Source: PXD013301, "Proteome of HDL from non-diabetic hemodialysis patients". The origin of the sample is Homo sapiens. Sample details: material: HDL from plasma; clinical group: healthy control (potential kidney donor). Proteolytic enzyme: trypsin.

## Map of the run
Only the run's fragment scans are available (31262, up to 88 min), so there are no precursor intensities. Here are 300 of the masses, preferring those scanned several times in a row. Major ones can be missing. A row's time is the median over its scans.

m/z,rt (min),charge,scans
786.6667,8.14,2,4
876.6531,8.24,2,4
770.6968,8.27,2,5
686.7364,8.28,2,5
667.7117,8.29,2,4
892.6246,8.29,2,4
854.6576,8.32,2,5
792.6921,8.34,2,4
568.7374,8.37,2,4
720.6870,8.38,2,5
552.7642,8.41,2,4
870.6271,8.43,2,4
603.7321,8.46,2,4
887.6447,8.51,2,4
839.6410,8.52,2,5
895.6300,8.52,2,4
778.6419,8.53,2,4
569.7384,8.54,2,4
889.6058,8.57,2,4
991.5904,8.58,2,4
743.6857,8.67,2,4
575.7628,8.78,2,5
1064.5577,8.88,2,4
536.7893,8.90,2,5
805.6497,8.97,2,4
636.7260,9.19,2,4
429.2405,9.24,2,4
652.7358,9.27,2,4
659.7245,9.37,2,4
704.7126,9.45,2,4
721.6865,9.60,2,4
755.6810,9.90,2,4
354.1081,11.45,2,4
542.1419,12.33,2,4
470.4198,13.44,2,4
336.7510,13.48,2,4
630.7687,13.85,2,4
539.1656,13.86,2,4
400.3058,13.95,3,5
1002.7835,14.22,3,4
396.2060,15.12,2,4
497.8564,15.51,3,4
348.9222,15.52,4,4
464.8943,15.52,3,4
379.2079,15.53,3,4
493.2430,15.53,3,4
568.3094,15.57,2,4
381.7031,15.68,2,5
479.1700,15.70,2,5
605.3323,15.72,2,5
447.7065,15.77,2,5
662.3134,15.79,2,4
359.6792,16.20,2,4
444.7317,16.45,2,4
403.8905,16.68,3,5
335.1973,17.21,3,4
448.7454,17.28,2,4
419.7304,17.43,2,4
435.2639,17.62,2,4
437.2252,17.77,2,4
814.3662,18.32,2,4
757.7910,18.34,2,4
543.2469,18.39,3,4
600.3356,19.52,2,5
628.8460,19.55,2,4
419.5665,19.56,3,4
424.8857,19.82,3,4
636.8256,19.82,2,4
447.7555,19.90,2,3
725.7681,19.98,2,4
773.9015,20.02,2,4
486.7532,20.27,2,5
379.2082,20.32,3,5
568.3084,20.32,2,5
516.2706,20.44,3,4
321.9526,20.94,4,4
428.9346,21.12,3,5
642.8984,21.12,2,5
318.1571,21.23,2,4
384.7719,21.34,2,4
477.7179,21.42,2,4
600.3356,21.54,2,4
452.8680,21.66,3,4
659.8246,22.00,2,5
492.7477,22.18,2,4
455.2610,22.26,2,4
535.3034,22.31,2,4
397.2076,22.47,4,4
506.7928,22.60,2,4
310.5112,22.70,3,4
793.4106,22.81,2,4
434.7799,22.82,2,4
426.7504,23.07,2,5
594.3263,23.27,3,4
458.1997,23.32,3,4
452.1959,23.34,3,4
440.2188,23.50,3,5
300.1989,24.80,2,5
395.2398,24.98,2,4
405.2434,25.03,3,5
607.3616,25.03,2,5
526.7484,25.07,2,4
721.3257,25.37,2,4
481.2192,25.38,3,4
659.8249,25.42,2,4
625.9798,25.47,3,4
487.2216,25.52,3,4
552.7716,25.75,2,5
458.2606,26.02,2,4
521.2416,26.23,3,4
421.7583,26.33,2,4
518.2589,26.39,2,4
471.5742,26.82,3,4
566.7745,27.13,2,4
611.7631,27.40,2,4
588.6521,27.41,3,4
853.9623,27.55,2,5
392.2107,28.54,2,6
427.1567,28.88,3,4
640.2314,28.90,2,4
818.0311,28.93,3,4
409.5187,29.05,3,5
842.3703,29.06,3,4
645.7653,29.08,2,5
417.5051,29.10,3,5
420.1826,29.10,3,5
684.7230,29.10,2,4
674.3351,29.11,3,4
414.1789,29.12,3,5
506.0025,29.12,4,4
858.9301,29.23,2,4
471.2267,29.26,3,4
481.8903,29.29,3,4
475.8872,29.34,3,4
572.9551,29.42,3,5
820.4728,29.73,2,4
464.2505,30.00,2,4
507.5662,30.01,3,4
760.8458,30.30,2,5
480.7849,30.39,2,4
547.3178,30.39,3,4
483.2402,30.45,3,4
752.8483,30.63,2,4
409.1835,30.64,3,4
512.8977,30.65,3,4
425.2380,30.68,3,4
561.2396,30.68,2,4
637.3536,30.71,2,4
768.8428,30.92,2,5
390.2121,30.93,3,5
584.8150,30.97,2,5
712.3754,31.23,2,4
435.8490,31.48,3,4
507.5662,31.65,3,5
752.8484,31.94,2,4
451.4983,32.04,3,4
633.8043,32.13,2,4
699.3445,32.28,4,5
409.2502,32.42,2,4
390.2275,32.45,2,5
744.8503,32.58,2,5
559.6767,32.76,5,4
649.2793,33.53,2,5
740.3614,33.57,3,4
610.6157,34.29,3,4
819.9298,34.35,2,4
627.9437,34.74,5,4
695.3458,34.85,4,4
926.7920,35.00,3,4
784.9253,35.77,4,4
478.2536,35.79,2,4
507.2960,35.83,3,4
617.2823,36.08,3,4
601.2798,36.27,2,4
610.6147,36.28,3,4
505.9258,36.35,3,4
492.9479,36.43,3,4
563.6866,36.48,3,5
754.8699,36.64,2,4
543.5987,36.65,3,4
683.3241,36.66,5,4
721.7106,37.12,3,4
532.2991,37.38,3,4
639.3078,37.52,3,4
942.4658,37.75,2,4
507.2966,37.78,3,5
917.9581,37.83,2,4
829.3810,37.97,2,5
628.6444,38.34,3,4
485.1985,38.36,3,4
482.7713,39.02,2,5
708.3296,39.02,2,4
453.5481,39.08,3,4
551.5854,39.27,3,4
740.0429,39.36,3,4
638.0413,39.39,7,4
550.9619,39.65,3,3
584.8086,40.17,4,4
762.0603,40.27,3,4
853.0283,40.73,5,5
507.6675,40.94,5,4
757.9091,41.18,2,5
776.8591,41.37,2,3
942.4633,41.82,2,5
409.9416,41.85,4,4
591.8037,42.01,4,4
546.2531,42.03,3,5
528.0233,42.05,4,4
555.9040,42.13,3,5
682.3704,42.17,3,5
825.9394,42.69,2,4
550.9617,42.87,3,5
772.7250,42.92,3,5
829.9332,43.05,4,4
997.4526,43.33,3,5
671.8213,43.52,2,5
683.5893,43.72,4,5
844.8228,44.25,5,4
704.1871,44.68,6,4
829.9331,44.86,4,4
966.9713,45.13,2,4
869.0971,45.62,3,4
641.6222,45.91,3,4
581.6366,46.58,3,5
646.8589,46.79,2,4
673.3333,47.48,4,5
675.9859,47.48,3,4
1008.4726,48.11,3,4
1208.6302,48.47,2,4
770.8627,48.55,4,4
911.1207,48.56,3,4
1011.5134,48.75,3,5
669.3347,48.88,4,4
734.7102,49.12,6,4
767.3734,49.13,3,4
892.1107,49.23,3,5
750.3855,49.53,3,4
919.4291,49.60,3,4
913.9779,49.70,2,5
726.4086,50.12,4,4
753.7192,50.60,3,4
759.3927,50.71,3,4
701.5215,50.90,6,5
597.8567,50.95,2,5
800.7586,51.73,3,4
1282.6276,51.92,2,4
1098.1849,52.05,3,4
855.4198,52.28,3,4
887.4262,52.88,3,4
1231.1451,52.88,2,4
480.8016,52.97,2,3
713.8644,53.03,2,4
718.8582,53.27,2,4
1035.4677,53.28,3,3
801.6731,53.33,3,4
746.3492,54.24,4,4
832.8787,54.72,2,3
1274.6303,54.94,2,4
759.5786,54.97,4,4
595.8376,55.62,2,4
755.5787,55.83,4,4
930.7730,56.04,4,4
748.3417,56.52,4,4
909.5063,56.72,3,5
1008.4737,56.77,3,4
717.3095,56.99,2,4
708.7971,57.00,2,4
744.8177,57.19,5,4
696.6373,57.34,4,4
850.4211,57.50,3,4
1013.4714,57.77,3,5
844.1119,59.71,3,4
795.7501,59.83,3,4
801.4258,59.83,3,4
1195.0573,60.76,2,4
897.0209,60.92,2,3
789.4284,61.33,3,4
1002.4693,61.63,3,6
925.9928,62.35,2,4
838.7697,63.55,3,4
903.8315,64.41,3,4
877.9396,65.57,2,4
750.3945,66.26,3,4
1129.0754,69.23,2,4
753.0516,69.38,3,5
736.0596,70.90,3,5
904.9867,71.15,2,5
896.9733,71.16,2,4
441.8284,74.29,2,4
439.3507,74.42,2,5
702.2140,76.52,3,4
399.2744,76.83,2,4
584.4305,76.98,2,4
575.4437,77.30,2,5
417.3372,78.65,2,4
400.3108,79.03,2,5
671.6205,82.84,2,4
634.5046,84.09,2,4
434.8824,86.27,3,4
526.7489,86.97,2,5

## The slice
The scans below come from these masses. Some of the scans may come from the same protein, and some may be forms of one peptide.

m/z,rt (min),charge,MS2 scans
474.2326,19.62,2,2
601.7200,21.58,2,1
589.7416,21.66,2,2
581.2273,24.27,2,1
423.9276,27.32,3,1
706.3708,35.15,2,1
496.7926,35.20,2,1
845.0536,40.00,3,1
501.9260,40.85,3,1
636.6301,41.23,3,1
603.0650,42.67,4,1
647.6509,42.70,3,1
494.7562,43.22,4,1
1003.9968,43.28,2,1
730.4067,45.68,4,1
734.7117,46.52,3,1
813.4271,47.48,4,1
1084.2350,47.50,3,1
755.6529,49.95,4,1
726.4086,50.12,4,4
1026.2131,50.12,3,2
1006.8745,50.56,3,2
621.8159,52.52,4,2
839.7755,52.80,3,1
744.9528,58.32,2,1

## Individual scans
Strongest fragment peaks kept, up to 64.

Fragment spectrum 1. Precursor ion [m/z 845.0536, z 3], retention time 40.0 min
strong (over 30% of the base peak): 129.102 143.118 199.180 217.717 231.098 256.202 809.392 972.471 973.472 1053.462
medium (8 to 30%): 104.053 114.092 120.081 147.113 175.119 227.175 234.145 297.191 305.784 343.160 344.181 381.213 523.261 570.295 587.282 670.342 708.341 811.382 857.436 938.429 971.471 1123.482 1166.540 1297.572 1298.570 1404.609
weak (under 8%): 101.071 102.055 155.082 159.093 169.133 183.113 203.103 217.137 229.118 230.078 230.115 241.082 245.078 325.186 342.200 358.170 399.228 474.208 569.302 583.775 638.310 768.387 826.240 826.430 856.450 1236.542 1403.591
Leading candidate: TELFSSSC[Carbamidomethyl]PGGIMLN[Deamidated]ETGQGYQR, probability 99%
Peak annotations: y1 = 175.12 | y4 = 523.26 | y6 = 708.34 | y7 = 809.39 | y8 = 938.43 | y9 = 1053.46 | y10 = 1166.54 | y10++ = 583.78 | y11 = 1297.57 | y15++ = 811.38 | b2 = 231.10 | b3 = 344.18 | b11 = 1123.48 | b12 = 1236.54 | a2 = 203.10 | internal-PGGI = 325.19 | imm(Q) = 101.07 | imm(E) = 102.06 | imm(M) = 104.05 | imm(F) = 120.08 | y11 M+1 = 1298.57

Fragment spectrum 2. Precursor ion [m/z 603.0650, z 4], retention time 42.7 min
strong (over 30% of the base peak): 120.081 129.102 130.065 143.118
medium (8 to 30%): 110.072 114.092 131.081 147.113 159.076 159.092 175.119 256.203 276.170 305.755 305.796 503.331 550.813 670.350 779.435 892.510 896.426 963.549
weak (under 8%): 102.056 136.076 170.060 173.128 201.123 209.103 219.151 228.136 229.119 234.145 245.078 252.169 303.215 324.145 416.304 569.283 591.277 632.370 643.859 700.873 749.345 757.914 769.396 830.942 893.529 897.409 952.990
Leading candidate: SAFKADEFLNWHALFESIKR, probability 99%
Peak annotations: y1 = 175.12 | y2 = 303.22 | y3 = 416.30 | y4 = 503.33 | y4++ = 252.17 | y5 = 632.37 | y6 = 779.44 | y7 = 892.51 | y8 = 963.55 | y9++ = 550.81 | y10++ = 643.86 | y11++ = 700.87 | y13++ = 830.94 | y15++ = 952.99 | b2 = 159.08 | b7 = 749.35 | b8 = 896.43 | a2 = 131.08 | internal-SI-CO = 173.13 | internal-SI = 201.12 | internal-HA = 209.10 | internal-LN = 228.14 | internal-DE = 245.08 | internal-FK = 276.17 | internal-WH = 324.15 | imm(E) = 102.06 | imm(H) = 110.07 | imm(F) = 120.08 | imm(W) = 159.09

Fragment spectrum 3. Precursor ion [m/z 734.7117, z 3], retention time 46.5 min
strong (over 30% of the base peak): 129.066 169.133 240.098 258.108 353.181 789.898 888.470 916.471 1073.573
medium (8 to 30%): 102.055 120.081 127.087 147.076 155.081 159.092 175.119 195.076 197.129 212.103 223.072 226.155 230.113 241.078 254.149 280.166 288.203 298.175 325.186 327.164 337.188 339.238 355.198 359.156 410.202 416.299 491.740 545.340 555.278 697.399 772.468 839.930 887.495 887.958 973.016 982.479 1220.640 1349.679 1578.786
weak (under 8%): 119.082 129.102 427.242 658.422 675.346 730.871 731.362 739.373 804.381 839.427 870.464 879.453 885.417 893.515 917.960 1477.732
Leading candidate: unidentified

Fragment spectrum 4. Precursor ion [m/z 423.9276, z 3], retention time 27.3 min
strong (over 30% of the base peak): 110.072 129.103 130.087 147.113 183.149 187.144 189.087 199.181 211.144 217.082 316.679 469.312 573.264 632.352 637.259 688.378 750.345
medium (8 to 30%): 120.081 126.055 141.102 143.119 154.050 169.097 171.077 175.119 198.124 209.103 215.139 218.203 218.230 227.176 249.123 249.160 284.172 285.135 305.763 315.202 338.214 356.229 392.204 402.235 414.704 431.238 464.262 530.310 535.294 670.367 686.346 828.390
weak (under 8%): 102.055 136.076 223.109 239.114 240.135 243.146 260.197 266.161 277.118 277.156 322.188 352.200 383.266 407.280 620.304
Leading candidate: [Carbamidomethyl]-GKLLIGTVFHK, probability 25% / [Carbamidomethyl]-GKILIGTVFHK, probability 25% / GK[Carbamidomethyl]LLIGTVFHK, probability 20%
Peak annotations for the leading candidate: y1 = 147.11 | y2 = 284.17 | y3 = 431.24 | y4 = 530.31 | y6 = 688.38 | b2 = 243.15 | b3 = 356.23 | b4 = 469.31 | y1-H2O = 129.10 | y1-NH3 = 130.09 | y2-H2O = 266.16 | y6-H2O = 670.37 | imm(H) = 110.07 | imm(F) = 120.08

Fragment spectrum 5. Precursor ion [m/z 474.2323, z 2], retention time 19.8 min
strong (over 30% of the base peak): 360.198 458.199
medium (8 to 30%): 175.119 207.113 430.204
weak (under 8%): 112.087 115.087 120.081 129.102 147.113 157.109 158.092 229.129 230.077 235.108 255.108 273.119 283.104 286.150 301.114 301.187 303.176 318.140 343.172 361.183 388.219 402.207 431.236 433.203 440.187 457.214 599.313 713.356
Leading candidate: SFNPNSPGK, probability 90%
Peak annotations: y1 = 147.11 | y3 = 301.19 | y4 = 388.22 | y6 = 599.31 | y7 = 713.36 | b2 = 235.11 | y1-H2O = 129.10 | a2 = 207.11 | imm(F) = 120.08

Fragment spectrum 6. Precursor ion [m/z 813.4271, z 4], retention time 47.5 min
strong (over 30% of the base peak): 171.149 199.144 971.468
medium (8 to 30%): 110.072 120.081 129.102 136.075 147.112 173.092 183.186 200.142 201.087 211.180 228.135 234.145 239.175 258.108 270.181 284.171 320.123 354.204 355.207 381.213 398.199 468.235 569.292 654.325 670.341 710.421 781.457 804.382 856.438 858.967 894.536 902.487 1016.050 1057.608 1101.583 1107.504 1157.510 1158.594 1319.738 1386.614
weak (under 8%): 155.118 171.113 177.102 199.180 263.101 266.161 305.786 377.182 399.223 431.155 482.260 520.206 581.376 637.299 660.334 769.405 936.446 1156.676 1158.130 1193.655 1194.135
Leading candidate: VVAEGFDFANGINISPDGKYVYIAELLAHK, probability 99%
Peak annotations: y1 = 147.11 | y2 = 284.17 | y3 = 355.21 | y5 = 581.38 | y6 = 710.42 | y7 = 781.46 | y8 = 894.54 | y9 = 1057.61 | y10 = 1156.68 | y11 = 1319.74 | y15++ = 858.97 | y16++ = 902.49 | y18++ = 1016.05 | y21++ = 1158.13 | y22++ = 1193.66 | b2 = 199.14 | b3 = 270.18 | b4 = 399.22 | b9 = 936.45 | b11 = 1107.50 | y1-H2O = 129.10 | y2-H2O = 266.16 | b4-H2O = 381.21 | a2 = 171.15 | internal-VA = 171.11 | internal-AE-CO = 173.09 | internal-AE = 201.09 | internal-IN = 228.14 | internal-AEG = 258.11 | internal-FD = 263.10 | internal-GFD = 320.12 | internal-PDGKYV = 660.33 | imm(H) = 110.07 | imm(F) = 120.08 | imm(Y) = 136.08

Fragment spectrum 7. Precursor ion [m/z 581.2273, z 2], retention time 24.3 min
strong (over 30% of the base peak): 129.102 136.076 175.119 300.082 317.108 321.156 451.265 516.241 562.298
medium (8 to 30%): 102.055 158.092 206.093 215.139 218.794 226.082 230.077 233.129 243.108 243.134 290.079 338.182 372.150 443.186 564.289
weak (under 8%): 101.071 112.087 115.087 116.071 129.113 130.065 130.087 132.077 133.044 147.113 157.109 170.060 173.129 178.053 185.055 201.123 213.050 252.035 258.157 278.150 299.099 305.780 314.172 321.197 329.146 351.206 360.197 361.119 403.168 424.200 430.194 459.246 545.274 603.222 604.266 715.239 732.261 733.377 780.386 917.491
Leading candidate: NQEAC[Carbamidomethyl]ELSN[Ammonia-loss]N, probability 35% / NQEAC[Carbamidomethyl]ELSNN[Ammonia-loss], probability 35%
Positional isomers that this scan does not fully resolve.
Peak annotations for the leading candidate: y2 = 230.08 | y3 = 317.11 | y4 = 430.19 | b2 = 243.11 | b3 = 372.15 | b4 = 443.19 | b5 = 603.22 | b6 = 732.26 | y2-NH3 = 213.05 | y3-H2O = 299.10 | y3-NH3 = 300.08 | b2-NH3 = 226.08 | b6-NH3 = 715.24 | internal-QEA = 329.15 | internal-EAC[Carbamidomethyl] = 361.12 | imm(Q) = 101.07 | imm(E) = 102.06 | imm(C(cam)) = 133.04

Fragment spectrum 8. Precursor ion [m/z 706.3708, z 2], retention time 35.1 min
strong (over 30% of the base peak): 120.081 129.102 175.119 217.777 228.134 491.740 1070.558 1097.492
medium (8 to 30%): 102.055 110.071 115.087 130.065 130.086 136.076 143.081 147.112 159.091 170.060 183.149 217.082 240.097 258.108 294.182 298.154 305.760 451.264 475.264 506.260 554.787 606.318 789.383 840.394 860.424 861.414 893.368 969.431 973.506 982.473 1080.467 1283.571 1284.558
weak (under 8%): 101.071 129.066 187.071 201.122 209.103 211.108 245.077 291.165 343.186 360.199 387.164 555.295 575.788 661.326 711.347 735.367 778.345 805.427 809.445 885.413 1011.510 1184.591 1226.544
Leading candidate: INNPLAQADWAAK, probability 99%
Peak annotations: y1 = 147.11 | y4 = 475.26 | y6 = 661.33 | y7 = 789.38 | y8 = 860.42 | y9 = 973.51 | y10 = 1070.56 | y11 = 1184.59 | b2 = 228.13 | y1-H2O = 129.10 | y1-NH3 = 130.09 | y2-NH3 = 201.12 | b2-NH3 = 211.11 | b6-NH3 = 606.32 | b8-NH3 = 805.43 | imm(Q) = 101.07 | imm(W) = 159.09

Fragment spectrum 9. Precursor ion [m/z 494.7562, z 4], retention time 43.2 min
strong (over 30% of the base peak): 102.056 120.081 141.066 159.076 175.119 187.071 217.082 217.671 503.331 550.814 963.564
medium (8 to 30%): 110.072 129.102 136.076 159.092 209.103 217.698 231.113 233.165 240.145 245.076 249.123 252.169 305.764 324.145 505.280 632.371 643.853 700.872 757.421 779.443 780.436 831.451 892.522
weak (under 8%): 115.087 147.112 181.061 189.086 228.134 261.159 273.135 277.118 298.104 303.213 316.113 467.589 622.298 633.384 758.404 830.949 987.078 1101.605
Relative to scan 2, the neutral mass is about 433.24 Da lighter. The peaks in common include scan 2's y5, y6, y7, y8, y9++, y10++, y11++ and y13++. Shifted by that mass: scan 2's b7 to 316.11 (b3 here).
Leading candidate: ADEFLNWHALFESIKR, probability 99%
Peak annotations: y1 = 175.12 | y2 = 303.21 | y4 = 503.33 | y4++ = 252.17 | y5 = 632.37 | y6 = 779.44 | y7 = 892.52 | y8 = 963.56 | y9++ = 550.81 | y10++ = 643.85 | y11++ = 700.87 | y11+++ = 467.59 | y12++ = 757.42 | y12+++ = 505.28 | y13++ = 830.95 | b2 = 187.07 | b3 = 316.11 | b3-H2O = 298.10 | a2 = 159.08 | internal-ES-CO = 189.09 | internal-HA = 209.10 | internal-ES = 217.08 | internal-LN = 228.13 | internal-FL-CO = 233.17 | internal-DE = 245.08 | internal-EF-CO = 249.12 | internal-FL = 261.16 | internal-EF = 277.12 | internal-WH = 324.15 | imm(E) = 102.06 | imm(H) = 110.07 | imm(F) = 120.08 | imm(W) = 159.09 | y13++ M+1 = 831.45

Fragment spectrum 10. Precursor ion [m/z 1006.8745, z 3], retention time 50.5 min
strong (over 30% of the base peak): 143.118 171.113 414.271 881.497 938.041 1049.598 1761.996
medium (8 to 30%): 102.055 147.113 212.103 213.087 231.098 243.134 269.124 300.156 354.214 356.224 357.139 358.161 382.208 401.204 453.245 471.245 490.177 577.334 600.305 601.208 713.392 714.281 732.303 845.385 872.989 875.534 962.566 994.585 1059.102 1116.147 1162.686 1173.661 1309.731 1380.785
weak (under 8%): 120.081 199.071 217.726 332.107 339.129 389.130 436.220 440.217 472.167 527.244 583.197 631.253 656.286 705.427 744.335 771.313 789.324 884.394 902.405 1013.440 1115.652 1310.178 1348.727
Leading candidate: GIETGSEDLEILPNGLAFISSGLKYPGIK, probability 99%
Peak annotations: y1 = 147.11 | y4 = 414.27 | y5 = 577.33 | y6 = 705.43 | y8 = 875.53 | y9 = 962.57 | y10 = 1049.60 | y11 = 1162.69 | y13 = 1380.79 | y17 = 1762.00 | y17++ = 881.50 | y18++ = 938.04 | y19++ = 994.59 | y20++ = 1059.10 | y21++ = 1115.65 | b2 = 171.11 | b3 = 300.16 | b4 = 401.20 | b8 = 789.32 | b9 = 902.41 | y17-NH3++ = 872.99 | b5-H2O = 440.22 | b6-H2O = 527.24 | b7-H2O = 656.29 | b8-H2O = 771.31 | b9-H2O = 884.39 | b10-H2O = 1013.44 | a2 = 143.12 | internal-PN = 212.10 | internal-ET-H2O = 213.09 | internal-ET = 231.10 | internal-IE = 243.13 | internal-PNG = 269.12 | internal-SED = 332.11 | internal-EDL = 358.16 | internal-LPNG = 382.21 | internal-GSED = 389.13 | internal-PNGLA = 453.25 | internal-DLEI = 471.25 | imm(E) = 102.06 | imm(F) = 120.08 | y21++ M+1 = 1116.15

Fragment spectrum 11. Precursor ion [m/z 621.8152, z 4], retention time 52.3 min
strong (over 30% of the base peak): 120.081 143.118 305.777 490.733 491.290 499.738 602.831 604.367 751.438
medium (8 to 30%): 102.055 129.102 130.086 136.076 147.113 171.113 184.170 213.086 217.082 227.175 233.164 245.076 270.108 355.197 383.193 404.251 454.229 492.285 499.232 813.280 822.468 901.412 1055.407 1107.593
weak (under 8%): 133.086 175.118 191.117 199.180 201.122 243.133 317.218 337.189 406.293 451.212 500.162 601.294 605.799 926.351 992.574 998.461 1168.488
Leading candidate: GIETGSEDLEILPNGLAFISSGLK with an aluminium ion in place of three protons (+23.958 Da) (unlocalised), probability 90%
Peak annotations: y1 = 147.11 | y3 = 317.22 | y4 = 404.25 | y5 = 491.29 | y6 = 604.37 | y7 = 751.44 | y8 = 822.47 | y10 = 992.57 | b2 = 171.11 | b8 = 813.28 | b9 = 926.35 | b10 = 1055.41 | b11 = 1168.49 | y1-H2O = 129.10 | y1-NH3 = 130.09 | a2 = 143.12 | internal-IL-CO = 199.18 | internal-IS = 201.12 | internal-SE = 217.08 | internal-IL = 227.18 | internal-LE = 243.13 | internal-ED = 245.08 | imm(E) = 102.06 | imm(F) = 120.08

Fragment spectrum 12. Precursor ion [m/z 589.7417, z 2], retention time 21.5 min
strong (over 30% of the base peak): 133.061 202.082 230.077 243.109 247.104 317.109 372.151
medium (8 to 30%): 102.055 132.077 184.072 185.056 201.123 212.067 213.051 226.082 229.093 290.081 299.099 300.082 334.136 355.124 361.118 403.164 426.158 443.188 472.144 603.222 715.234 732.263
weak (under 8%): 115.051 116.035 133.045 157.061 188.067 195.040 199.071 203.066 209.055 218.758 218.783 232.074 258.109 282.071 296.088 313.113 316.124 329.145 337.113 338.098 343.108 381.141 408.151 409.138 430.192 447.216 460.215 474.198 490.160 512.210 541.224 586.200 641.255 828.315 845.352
Leading candidate: NQEAC[Carbamidomethyl]ELSNN, probability 99%
Peak annotations: y1 = 133.06 | y2 = 247.10 | y3 = 334.14 | y4 = 447.22 | b2 = 243.11 | b3 = 372.15 | b4 = 443.19 | b5 = 603.22 | b6 = 732.26 | b7 = 845.35 | y1-H2O = 115.05 | y1-NH3 = 116.04 | y2-H2O = 229.09 | y2-NH3 = 230.08 | y3-H2O = 316.12 | y3-NH3 = 317.11 | y4-NH3 = 430.19 | b2-NH3 = 226.08 | b3-NH3 = 355.12 | b4-NH3 = 426.16 | b6-NH3 = 715.23 | b7-NH3 = 828.32 | internal-SN-H2O = 184.07 | internal-LS = 201.12 | internal-SN = 202.08 | internal-AC[Carbamidomethyl] = 232.07 | internal-QE = 258.11 | internal-C[Carbamidomethyl]E = 290.08 | internal-QEA = 329.15 | internal-EAC[Carbamidomethyl]-H2O = 343.11 | internal-EAC[Carbamidomethyl] = 361.12 | internal-C[Carbamidomethyl]EL = 403.16 | internal-EAC[Carbamidomethyl]E = 490.16 | imm(E) = 102.06 | imm(C(cam)) = 133.05

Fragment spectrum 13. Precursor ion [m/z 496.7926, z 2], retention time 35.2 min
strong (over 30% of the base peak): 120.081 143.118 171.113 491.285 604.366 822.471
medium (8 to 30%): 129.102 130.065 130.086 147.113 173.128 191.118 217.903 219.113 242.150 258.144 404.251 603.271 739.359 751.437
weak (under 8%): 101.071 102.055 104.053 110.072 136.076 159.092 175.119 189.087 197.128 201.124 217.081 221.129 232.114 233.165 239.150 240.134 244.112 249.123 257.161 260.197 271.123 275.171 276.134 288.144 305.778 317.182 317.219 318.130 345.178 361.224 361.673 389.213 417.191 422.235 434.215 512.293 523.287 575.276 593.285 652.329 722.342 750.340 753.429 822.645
Against scan 11, the neutral mass is about 1491.66 Da lighter. Recurring here: scan 11's b2, y1, y3, y4, y5, y6, y7 and y8.
Leading candidate: GLAFISSGLK, probability 99%
Peak annotations: y1 = 147.11 | y2 = 260.20 | y3 = 317.22 | y4 = 404.25 | y5 = 491.29 | y6 = 604.37 | y7 = 751.44 | y8 = 822.47 | b2 = 171.11 | b3 = 242.15 | y1-H2O = 129.10 | y1-NH3 = 130.09 | a2 = 143.12 | internal-IS-CO = 173.13 | internal-AF-CO = 191.12 | internal-IS = 201.12 | internal-AF = 219.11 | internal-SGL-H2O = 240.13 | internal-SGL = 258.14 | internal-ISSG = 345.18 | imm(F) = 120.08

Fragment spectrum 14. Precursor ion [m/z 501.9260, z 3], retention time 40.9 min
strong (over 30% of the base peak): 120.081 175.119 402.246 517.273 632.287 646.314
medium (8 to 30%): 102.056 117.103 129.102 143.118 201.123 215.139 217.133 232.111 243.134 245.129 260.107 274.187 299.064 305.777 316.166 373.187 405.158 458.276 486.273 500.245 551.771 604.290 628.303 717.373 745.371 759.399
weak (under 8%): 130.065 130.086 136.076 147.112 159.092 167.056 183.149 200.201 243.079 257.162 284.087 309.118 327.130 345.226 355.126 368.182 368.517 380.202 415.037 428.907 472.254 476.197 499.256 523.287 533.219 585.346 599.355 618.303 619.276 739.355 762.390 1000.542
Leading candidate: VC[Carbamidomethyl]PFAGILEN[Deamidated]GAVR, probability 99%
Peak annotations: y1 = 175.12 | y2 = 274.19 | y3 = 345.23 | y4 = 402.25 | y5 = 517.27 | y6 = 646.31 | y7 = 759.40 | y7++ = 380.20 | y10 = 1000.54 | b2 = 260.11 | b6 = 632.29 | b7 = 745.37 | y2-NH3 = 257.16 | y5-NH3 = 500.25 | y6-H2O = 628.30 | a2 = 232.11 | a6 = 604.29 | a7 = 717.37 | internal-LE-CO = 215.14 | internal-PF-CO = 217.13 | internal-LE = 243.13 | internal-PF = 245.13 | internal-PFA = 316.17 | internal-PFAG = 373.19 | internal-C[Carbamidomethyl]PF = 405.16 | internal-C[Carbamidomethyl]PFA = 476.20 | internal-PFAGI = 486.27 | internal-PFAGIL = 599.36 | imm(E) = 102.06 | imm(F) = 120.08

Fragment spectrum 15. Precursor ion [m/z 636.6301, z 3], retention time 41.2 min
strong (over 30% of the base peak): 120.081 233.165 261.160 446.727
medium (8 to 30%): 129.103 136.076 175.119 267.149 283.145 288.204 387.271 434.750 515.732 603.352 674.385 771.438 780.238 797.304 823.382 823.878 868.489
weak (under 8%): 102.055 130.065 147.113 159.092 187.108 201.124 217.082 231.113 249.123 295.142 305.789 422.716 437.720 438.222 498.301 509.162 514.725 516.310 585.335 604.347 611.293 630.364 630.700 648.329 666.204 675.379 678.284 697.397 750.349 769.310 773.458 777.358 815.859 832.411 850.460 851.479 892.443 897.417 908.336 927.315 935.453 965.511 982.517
Leading candidate: IFFYDSENPPASEVLR, carrying an aluminium ion in place of three protons (+23.958 Da) at an undetermined site, probability 90%
Peak annotations: y1 = 175.12 | y2 = 288.20 | y3 = 387.27 | y4 = 516.31 | y5 = 603.35 | y6 = 674.39 | y7 = 771.44 | y8 = 868.49 | y8++ = 434.75 | y9 = 982.52 | b2 = 261.16 | b6 = 797.30 | y4-H2O = 498.30 | y5-H2O = 585.34 | y8-NH3 = 851.48 | y9-NH3 = 965.51 | y14-NH3++ = 815.86 | b7-H2O = 908.34 | a2 = 233.17 | a6 = 769.31 | internal-SE = 217.08 | internal-FF-CO = 267.15 | internal-FF = 295.14 | imm(E) = 102.06 | imm(F) = 120.08 | imm(Y) = 136.08

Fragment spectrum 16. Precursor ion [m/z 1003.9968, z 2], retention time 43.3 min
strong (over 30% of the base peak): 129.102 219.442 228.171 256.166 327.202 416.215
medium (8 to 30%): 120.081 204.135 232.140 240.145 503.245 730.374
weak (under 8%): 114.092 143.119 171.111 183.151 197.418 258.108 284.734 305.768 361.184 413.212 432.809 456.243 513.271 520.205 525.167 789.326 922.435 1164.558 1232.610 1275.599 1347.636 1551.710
Leading candidate: [Carbamidomethyl]-VVAEGFDFANGINISPDGK, probability 70%
Peak annotations: y2 = 204.14 | y4 = 416.22 | y5 = 503.25 | y7 = 730.37 | y12 = 1232.61 | y13 = 1347.64 | b2 = 256.17 | b3 = 327.20 | b4 = 456.24 | b5 = 513.27 | b8 = 922.44 | a1 = 129.10 | a2 = 228.17 | internal-VA-CO = 143.12 | internal-VA = 171.11 | internal-AEG = 258.11 | imm(F) = 120.08

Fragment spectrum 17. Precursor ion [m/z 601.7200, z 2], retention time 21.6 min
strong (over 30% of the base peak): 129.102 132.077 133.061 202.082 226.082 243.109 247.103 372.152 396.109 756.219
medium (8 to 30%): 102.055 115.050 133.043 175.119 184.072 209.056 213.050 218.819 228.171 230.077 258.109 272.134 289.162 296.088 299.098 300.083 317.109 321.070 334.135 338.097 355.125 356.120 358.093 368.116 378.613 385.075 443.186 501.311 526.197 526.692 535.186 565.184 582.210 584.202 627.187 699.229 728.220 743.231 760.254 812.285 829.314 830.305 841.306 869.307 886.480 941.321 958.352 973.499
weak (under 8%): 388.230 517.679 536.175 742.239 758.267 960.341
Leading candidate: no peptide assigned

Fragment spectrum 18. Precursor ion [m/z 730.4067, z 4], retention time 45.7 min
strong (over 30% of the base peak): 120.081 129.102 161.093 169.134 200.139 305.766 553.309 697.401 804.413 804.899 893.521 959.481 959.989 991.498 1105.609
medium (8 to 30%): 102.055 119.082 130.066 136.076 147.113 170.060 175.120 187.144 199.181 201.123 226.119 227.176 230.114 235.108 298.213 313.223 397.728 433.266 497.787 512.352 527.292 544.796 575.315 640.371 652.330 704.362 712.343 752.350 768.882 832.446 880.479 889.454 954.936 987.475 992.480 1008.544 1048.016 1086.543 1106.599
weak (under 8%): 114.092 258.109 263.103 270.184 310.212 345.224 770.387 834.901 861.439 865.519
Leading candidate: AKLIALTLLGM[Oxidation]GLALFRNHQSSYQTR, probability 90%
Peak annotations: y1 = 175.12 | y11++ = 712.34 | y12++ = 768.88 | y13++ = 804.41 | y15++ = 889.45 | y17++ = 991.50 | y18++ = 1048.02 | y20+++ = 770.39 | b2 = 200.14 | b3 = 313.22 | y17-CH4SO++ = 959.48 | internal-LIA = 298.21 | imm(F) = 120.08 | imm(Y) = 136.08 | y17-CH4SO++ M+1 = 959.99

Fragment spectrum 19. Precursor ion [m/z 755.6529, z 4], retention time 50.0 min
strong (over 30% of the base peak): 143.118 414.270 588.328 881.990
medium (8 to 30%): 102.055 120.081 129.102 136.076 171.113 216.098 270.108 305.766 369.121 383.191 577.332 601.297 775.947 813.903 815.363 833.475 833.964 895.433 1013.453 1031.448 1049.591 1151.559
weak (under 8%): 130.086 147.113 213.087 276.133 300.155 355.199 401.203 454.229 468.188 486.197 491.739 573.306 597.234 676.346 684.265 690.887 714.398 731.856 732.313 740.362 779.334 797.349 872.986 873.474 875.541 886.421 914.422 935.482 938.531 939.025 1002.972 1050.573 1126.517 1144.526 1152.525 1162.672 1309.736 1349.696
Relative to scan 10, the neutral mass is about 0.98 Da heavier. Recurring here: that scan's b3, b4, y1, y4, y5, y8, y10 and y11. Moved by the same mass, divided by the ion's charge: scan 10's y17++ to 881.99, y18++ to 938.53.
Leading candidate: GIETGSEDLEILPN[Deamidated]GLAFISSGLKYPGIK, probability 98%
Peak annotations: y1 = 147.11 | y4 = 414.27 | y5 = 577.33 | y8 = 875.54 | y10 = 1049.59 | y11 = 1162.67 | y12 = 1309.74 | y13++ = 690.89 | y15++ = 775.95 | y16++ = 833.48 | y17++ = 881.99 | y17+++ = 588.33 | y18++ = 938.53 | b2 = 171.11 | b3 = 300.16 | b4 = 401.20 | b10 = 1031.45 | b11 = 1144.53 | y1-H2O = 129.10 | y1-NH3 = 130.09 | y17-H2O++ = 872.99 | y17-NH3++ = 873.47 | y20-H2O++ = 1050.57 | b4-H2O = 383.19 | b10-H2O = 1013.45 | b11-H2O = 1126.52 | a2 = 143.12 | internal-PN[Deamidated] = 213.09 | internal-PN[Deamidated]G = 270.11 | internal-PN[Deamidated]GLA = 454.23 | internal-PN[Deamidated]GLAF = 601.30 | imm(E) = 102.06 | imm(F) = 120.08 | imm(Y) = 136.08 | y18++ M+1 = 939.03

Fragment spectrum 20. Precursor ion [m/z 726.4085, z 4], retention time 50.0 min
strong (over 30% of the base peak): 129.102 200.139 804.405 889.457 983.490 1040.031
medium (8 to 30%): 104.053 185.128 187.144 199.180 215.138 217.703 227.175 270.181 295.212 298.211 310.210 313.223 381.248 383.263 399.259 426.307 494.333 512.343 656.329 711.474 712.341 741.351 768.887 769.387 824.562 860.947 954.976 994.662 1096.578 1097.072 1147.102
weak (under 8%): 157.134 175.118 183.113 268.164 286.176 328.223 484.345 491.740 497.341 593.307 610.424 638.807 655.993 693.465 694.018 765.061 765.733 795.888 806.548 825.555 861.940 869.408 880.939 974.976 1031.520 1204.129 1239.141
Relative to scan 18, this peptide measures about 15.99 Da lighter. Recurring here: that scan's b2, b3, y1, y11++, y12++, y13++ and y15++. Shifted by that mass, divided by the ion's charge: that scan's y17++ to 983.49, y18++ to 1040.03, y20+++ to 765.06.
Leading candidate: AKLIALTLLGMGLALFRNHQSSYQTR, probability 99%
Peak annotations: y1 = 175.12 | y6 = 741.35 | y7 = 869.41 | y10++ = 638.81 | y11++ = 712.34 | y12++ = 768.89 | y13++ = 804.41 | y14++ = 860.95 | y15++ = 889.46 | y15+++ = 593.31 | y16++ = 954.98 | y17++ = 983.49 | y17+++ = 655.99 | y18++ = 1040.03 | y19++ = 1096.58 | y20++ = 1147.10 | y20+++ = 765.06 | y22++ = 1239.14 | b2 = 200.14 | b3 = 313.22 | b4 = 426.31 | b5 = 497.34 | b6 = 610.42 | b7 = 711.47 | b8 = 824.56 | b10 = 994.66 | y13-NH3++ = 795.89 | y15-NH3++ = 880.94 | y17-NH3++ = 974.98 | y18-NH3++ = 1031.52 | b2-NH3 = 183.11 | b3-H2O = 295.21 | b7-H2O = 693.47 | b8-H2O = 806.55 | internal-IA-CO = 157.13 | internal-IA = 185.13 | internal-LT-CO = 187.14 | internal-LI-CO = 199.18 | internal-LT = 215.14 | internal-LI = 227.18 | internal-ALT-H2O = 268.16 | internal-ALT = 286.18 | internal-LIA = 298.21 | internal-LTL-H2O = 310.21 | internal-LTL = 328.22 | internal-IALT = 399.26 | imm(M) = 104.05 | y17+++ M+1 = 656.33 | y12++ M+1 = 769.39 | y19++ M+1 = 1097.07

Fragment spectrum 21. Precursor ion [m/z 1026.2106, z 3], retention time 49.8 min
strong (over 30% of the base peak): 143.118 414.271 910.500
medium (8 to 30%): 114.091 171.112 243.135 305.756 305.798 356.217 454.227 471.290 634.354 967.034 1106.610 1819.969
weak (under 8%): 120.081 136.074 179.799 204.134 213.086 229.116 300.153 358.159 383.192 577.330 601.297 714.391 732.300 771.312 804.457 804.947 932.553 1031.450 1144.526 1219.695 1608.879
Leading candidate: GIETGSEDLEILPNGLAFISSGLK[Carboxymethyl]YPGIK, probability 35%
Peak annotations: y4 = 414.27 | y5 = 577.33 | y15 = 1608.88 | y15++ = 804.95 | y17 = 1819.97 | y17++ = 910.50 | y18++ = 967.03 | b2 = 171.11 | b3 = 300.15 | b10 = 1031.45 | b11 = 1144.53 | b4-H2O = 383.19 | b8-H2O = 771.31 | a2 = 143.12 | internal-DL = 229.12 | internal-LEI = 356.22 | internal-EDL = 358.16 | imm(F) = 120.08 | imm(Y) = 136.07

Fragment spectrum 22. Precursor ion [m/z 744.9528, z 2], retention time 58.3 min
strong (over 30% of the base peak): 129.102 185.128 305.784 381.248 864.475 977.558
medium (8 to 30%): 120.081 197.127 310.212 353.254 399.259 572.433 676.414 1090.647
Leading candidate: IALTLLGMGLALFR, probability 90%
Peak annotations: y6 = 676.41 | y8 = 864.48 | y9 = 977.56 | y10 = 1090.65 | b2 = 185.13 | b4 = 399.26 | b4-H2O = 381.25 | imm(F) = 120.08

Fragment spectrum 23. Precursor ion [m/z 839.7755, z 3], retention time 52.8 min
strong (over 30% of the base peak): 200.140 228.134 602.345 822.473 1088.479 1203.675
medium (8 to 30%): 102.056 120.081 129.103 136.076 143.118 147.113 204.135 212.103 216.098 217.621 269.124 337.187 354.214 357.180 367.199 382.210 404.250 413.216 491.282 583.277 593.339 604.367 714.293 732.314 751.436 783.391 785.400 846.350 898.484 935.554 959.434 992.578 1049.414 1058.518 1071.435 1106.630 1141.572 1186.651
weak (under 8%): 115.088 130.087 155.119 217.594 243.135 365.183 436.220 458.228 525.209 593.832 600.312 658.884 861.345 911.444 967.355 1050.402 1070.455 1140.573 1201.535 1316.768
Against scan 11, this peptide measures about 33.07 Da heavier. Recurring here: that scan's y1, y4, y5, y6, y7, y8 and y10. Moved by the same mass: that scan's b8 to 846.35, b9 to 959.43, b10 to 1088.48.
Leading candidate: [Carbamidomethyl]-GIETGSEDLEILPNGLAFISSGLK, probability 70%
Peak annotations: y1 = 147.11 | y4 = 404.25 | y5 = 491.28 | y6 = 604.37 | y7 = 751.44 | y8 = 822.47 | y9 = 935.55 | y10 = 992.58 | y11 = 1106.63 | y12 = 1203.68 | y12++ = 602.35 | y13 = 1316.77 | y13++ = 658.88 | b2 = 228.13 | b3 = 357.18 | b4 = 458.23 | b8 = 846.35 | b9 = 959.43 | b10 = 1088.48 | y1-H2O = 129.10 | y1-NH3 = 130.09 | y12-NH3 = 1186.65 | y12-H2O++ = 593.34 | y12-NH3++ = 593.83 | b10-H2O = 1070.46 | a2 = 200.14 | internal-PN = 212.10 | internal-IE = 243.14 | internal-PNG = 269.12 | internal-LPNG = 382.21 | internal-PNGLAF = 600.31 | imm(E) = 102.06 | imm(F) = 120.08

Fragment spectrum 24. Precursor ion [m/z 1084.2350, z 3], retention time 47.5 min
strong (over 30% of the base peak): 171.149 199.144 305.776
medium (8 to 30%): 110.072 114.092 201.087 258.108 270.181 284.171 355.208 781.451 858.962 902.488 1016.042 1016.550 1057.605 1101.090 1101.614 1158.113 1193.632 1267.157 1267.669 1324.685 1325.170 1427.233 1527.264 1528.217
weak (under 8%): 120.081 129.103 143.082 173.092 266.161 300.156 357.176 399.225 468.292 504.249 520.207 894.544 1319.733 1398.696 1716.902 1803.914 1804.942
Same neutral mass as scan 6, at another charge and at about the same time. Recurring here: scan 6's y8, y9, y11, y15++, y16++, y18++, y21++ and y22++.
Leading candidate: VVAEGFDFANGINISPDGKYVYIAELLAHK, probability 99%
Peak annotations: y2 = 284.17 | y3 = 355.21 | y4 = 468.29 | y7 = 781.45 | y8 = 894.54 | y9 = 1057.61 | y11 = 1319.73 | y15 = 1716.90 | y15++ = 858.96 | y16++ = 902.49 | y18++ = 1016.04 | y20++ = 1101.09 | y21++ = 1158.11 | y22++ = 1193.63 | y23++ = 1267.16 | y24++ = 1324.69 | b2 = 199.14 | b3 = 270.18 | b4 = 399.23 | y1-H2O = 129.10 | y2-H2O = 266.16 | a2 = 171.15 | internal-AE-CO = 173.09 | internal-AE = 201.09 | internal-AEG = 258.11 | internal-VAE = 300.16 | internal-VAEG = 357.18 | imm(H) = 110.07 | imm(F) = 120.08 | y18++ M+1 = 1016.55 | y23++ M+1 = 1267.67

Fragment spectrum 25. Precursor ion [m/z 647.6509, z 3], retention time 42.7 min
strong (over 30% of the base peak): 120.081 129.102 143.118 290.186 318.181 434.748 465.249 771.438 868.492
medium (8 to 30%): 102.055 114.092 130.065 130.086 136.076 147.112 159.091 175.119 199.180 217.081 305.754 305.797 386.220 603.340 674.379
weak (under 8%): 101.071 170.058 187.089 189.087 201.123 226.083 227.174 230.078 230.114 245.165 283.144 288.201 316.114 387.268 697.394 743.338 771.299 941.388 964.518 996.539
Against scan 15, the neutral mass is about 33.06 Da heavier. Recurring here: that scan's y1, y2, y3, y5, y6, y7, y8 and y8++.
Leading candidate: [Carbamidomethyl]-IFFYDSENPPASEVLR, probability 75%
Peak annotations: y1 = 175.12 | y2 = 288.20 | y3 = 387.27 | y5 = 603.34 | y6 = 674.38 | y7 = 771.44 | y7++ = 386.22 | y8 = 868.49 | y8++ = 434.75 | b2 = 318.18 | b3 = 465.25 | b5 = 743.34 | y9-H2O = 964.52 | b7-H2O = 941.39 | a1 = 143.12 | a2 = 290.19 | internal-SE-CO = 189.09 | internal-SE = 217.08 | imm(E) = 102.06 | imm(F) = 120.08 | imm(Y) = 136.08

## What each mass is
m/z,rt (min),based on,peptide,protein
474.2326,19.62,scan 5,SFNPNSPGK,PON1
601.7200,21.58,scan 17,not assigned,-
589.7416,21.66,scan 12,NQEAC[Carbamidomethyl]ELSNN,APOM
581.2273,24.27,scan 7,NQEAC[Carbamidomethyl]ELSN[Ammonia-loss]N (only a guess),"APOM, if the peptide is right"
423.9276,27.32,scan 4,[Carbamidomethyl]-GKLLIGTVFHK (only a guess),"PON1 (or a close relative), if the peptide is right"
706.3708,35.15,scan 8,INNPLAQADWAAK,MYH9
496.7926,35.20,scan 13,GLAFISSGLK,PON1 (or a close relative)
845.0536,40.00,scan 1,TELFSSSC[Carbamidomethyl]PGGIMLN[Deamidated]ETGQGYQR,APOM
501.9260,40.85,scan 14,VC[Carbamidomethyl]PFAGILEN[Deamidated]GAVR,APOH
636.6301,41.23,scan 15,IFFYDSENPPASEVLR with an aluminium ion in place of three protons (+23.958 Da) (unlocalised),PON1
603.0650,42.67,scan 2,SAFKADEFLNWHALFESIKR,KRTDAP (or a close relative)
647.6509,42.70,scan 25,[Carbamidomethyl]-IFFYDSENPPASEVLR (uncertain),"PON1, if the peptide is right"
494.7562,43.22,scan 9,ADEFLNWHALFESIKR,KRTDAP (or a close relative)
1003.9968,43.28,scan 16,[Carbamidomethyl]-VVAEGFDFANGINISPDGK (uncertain),"PON1, if the peptide is right"
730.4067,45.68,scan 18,AKLIALTLLGM[Oxidation]GLALFRNHQSSYQTR,PON1
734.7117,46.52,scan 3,not assigned,-
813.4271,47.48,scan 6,VVAEGFDFANGINISPDGKYVYIAELLAHK,PON1
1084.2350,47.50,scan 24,VVAEGFDFANGINISPDGKYVYIAELLAHK,PON1
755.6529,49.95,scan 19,GIETGSEDLEILPN[Deamidated]GLAFISSGLKYPGIK,PON1
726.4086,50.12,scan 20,AKLIALTLLGMGLALFRNHQSSYQTR,PON1
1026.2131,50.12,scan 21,GIETGSEDLEILPNGLAFISSGLK[Carboxymethyl]YPGIK (only a guess),"PON1, if the peptide is right"
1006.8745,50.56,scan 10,GIETGSEDLEILPNGLAFISSGLKYPGIK,PON1
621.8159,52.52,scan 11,"GIETGSEDLEILPNGLAFISSGLK plus an aluminium ion in place of three protons (+23.958 Da), site not determined",PON1
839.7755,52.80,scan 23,[Carbamidomethyl]-GIETGSEDLEILPNGLAFISSGLK (uncertain),"PON1, if the peptide is right"
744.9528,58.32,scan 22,IALTLLGMGLALFR,PON1

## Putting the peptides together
- Scans 1 and 12: 2 peptides of Apolipoprotein M (APOM, O95445). These scans cover residues 121-143 and 179-188 of its 188 residues. Scan 7 may belong here too.
- Scans 2 and 9: 2 peptides of Keratinocyte differentiation-associated protein (KRTDAP, P60985). These scans cover residues 56-75 of its 99 residues.
- Scans 5, 6, 10, 11, 13, 15, 18, 19, 20, 22 and 24: 8 peptides of Serum paraoxonase/arylesterase 1 (PON1, P27169). These scans cover residues 2-27, 47-84, 215-244 and 291-306 of its 355 residues. 1 of the peptides could also come from a close relative. Scans 4, 16, 21, 23 and 25 may belong here too.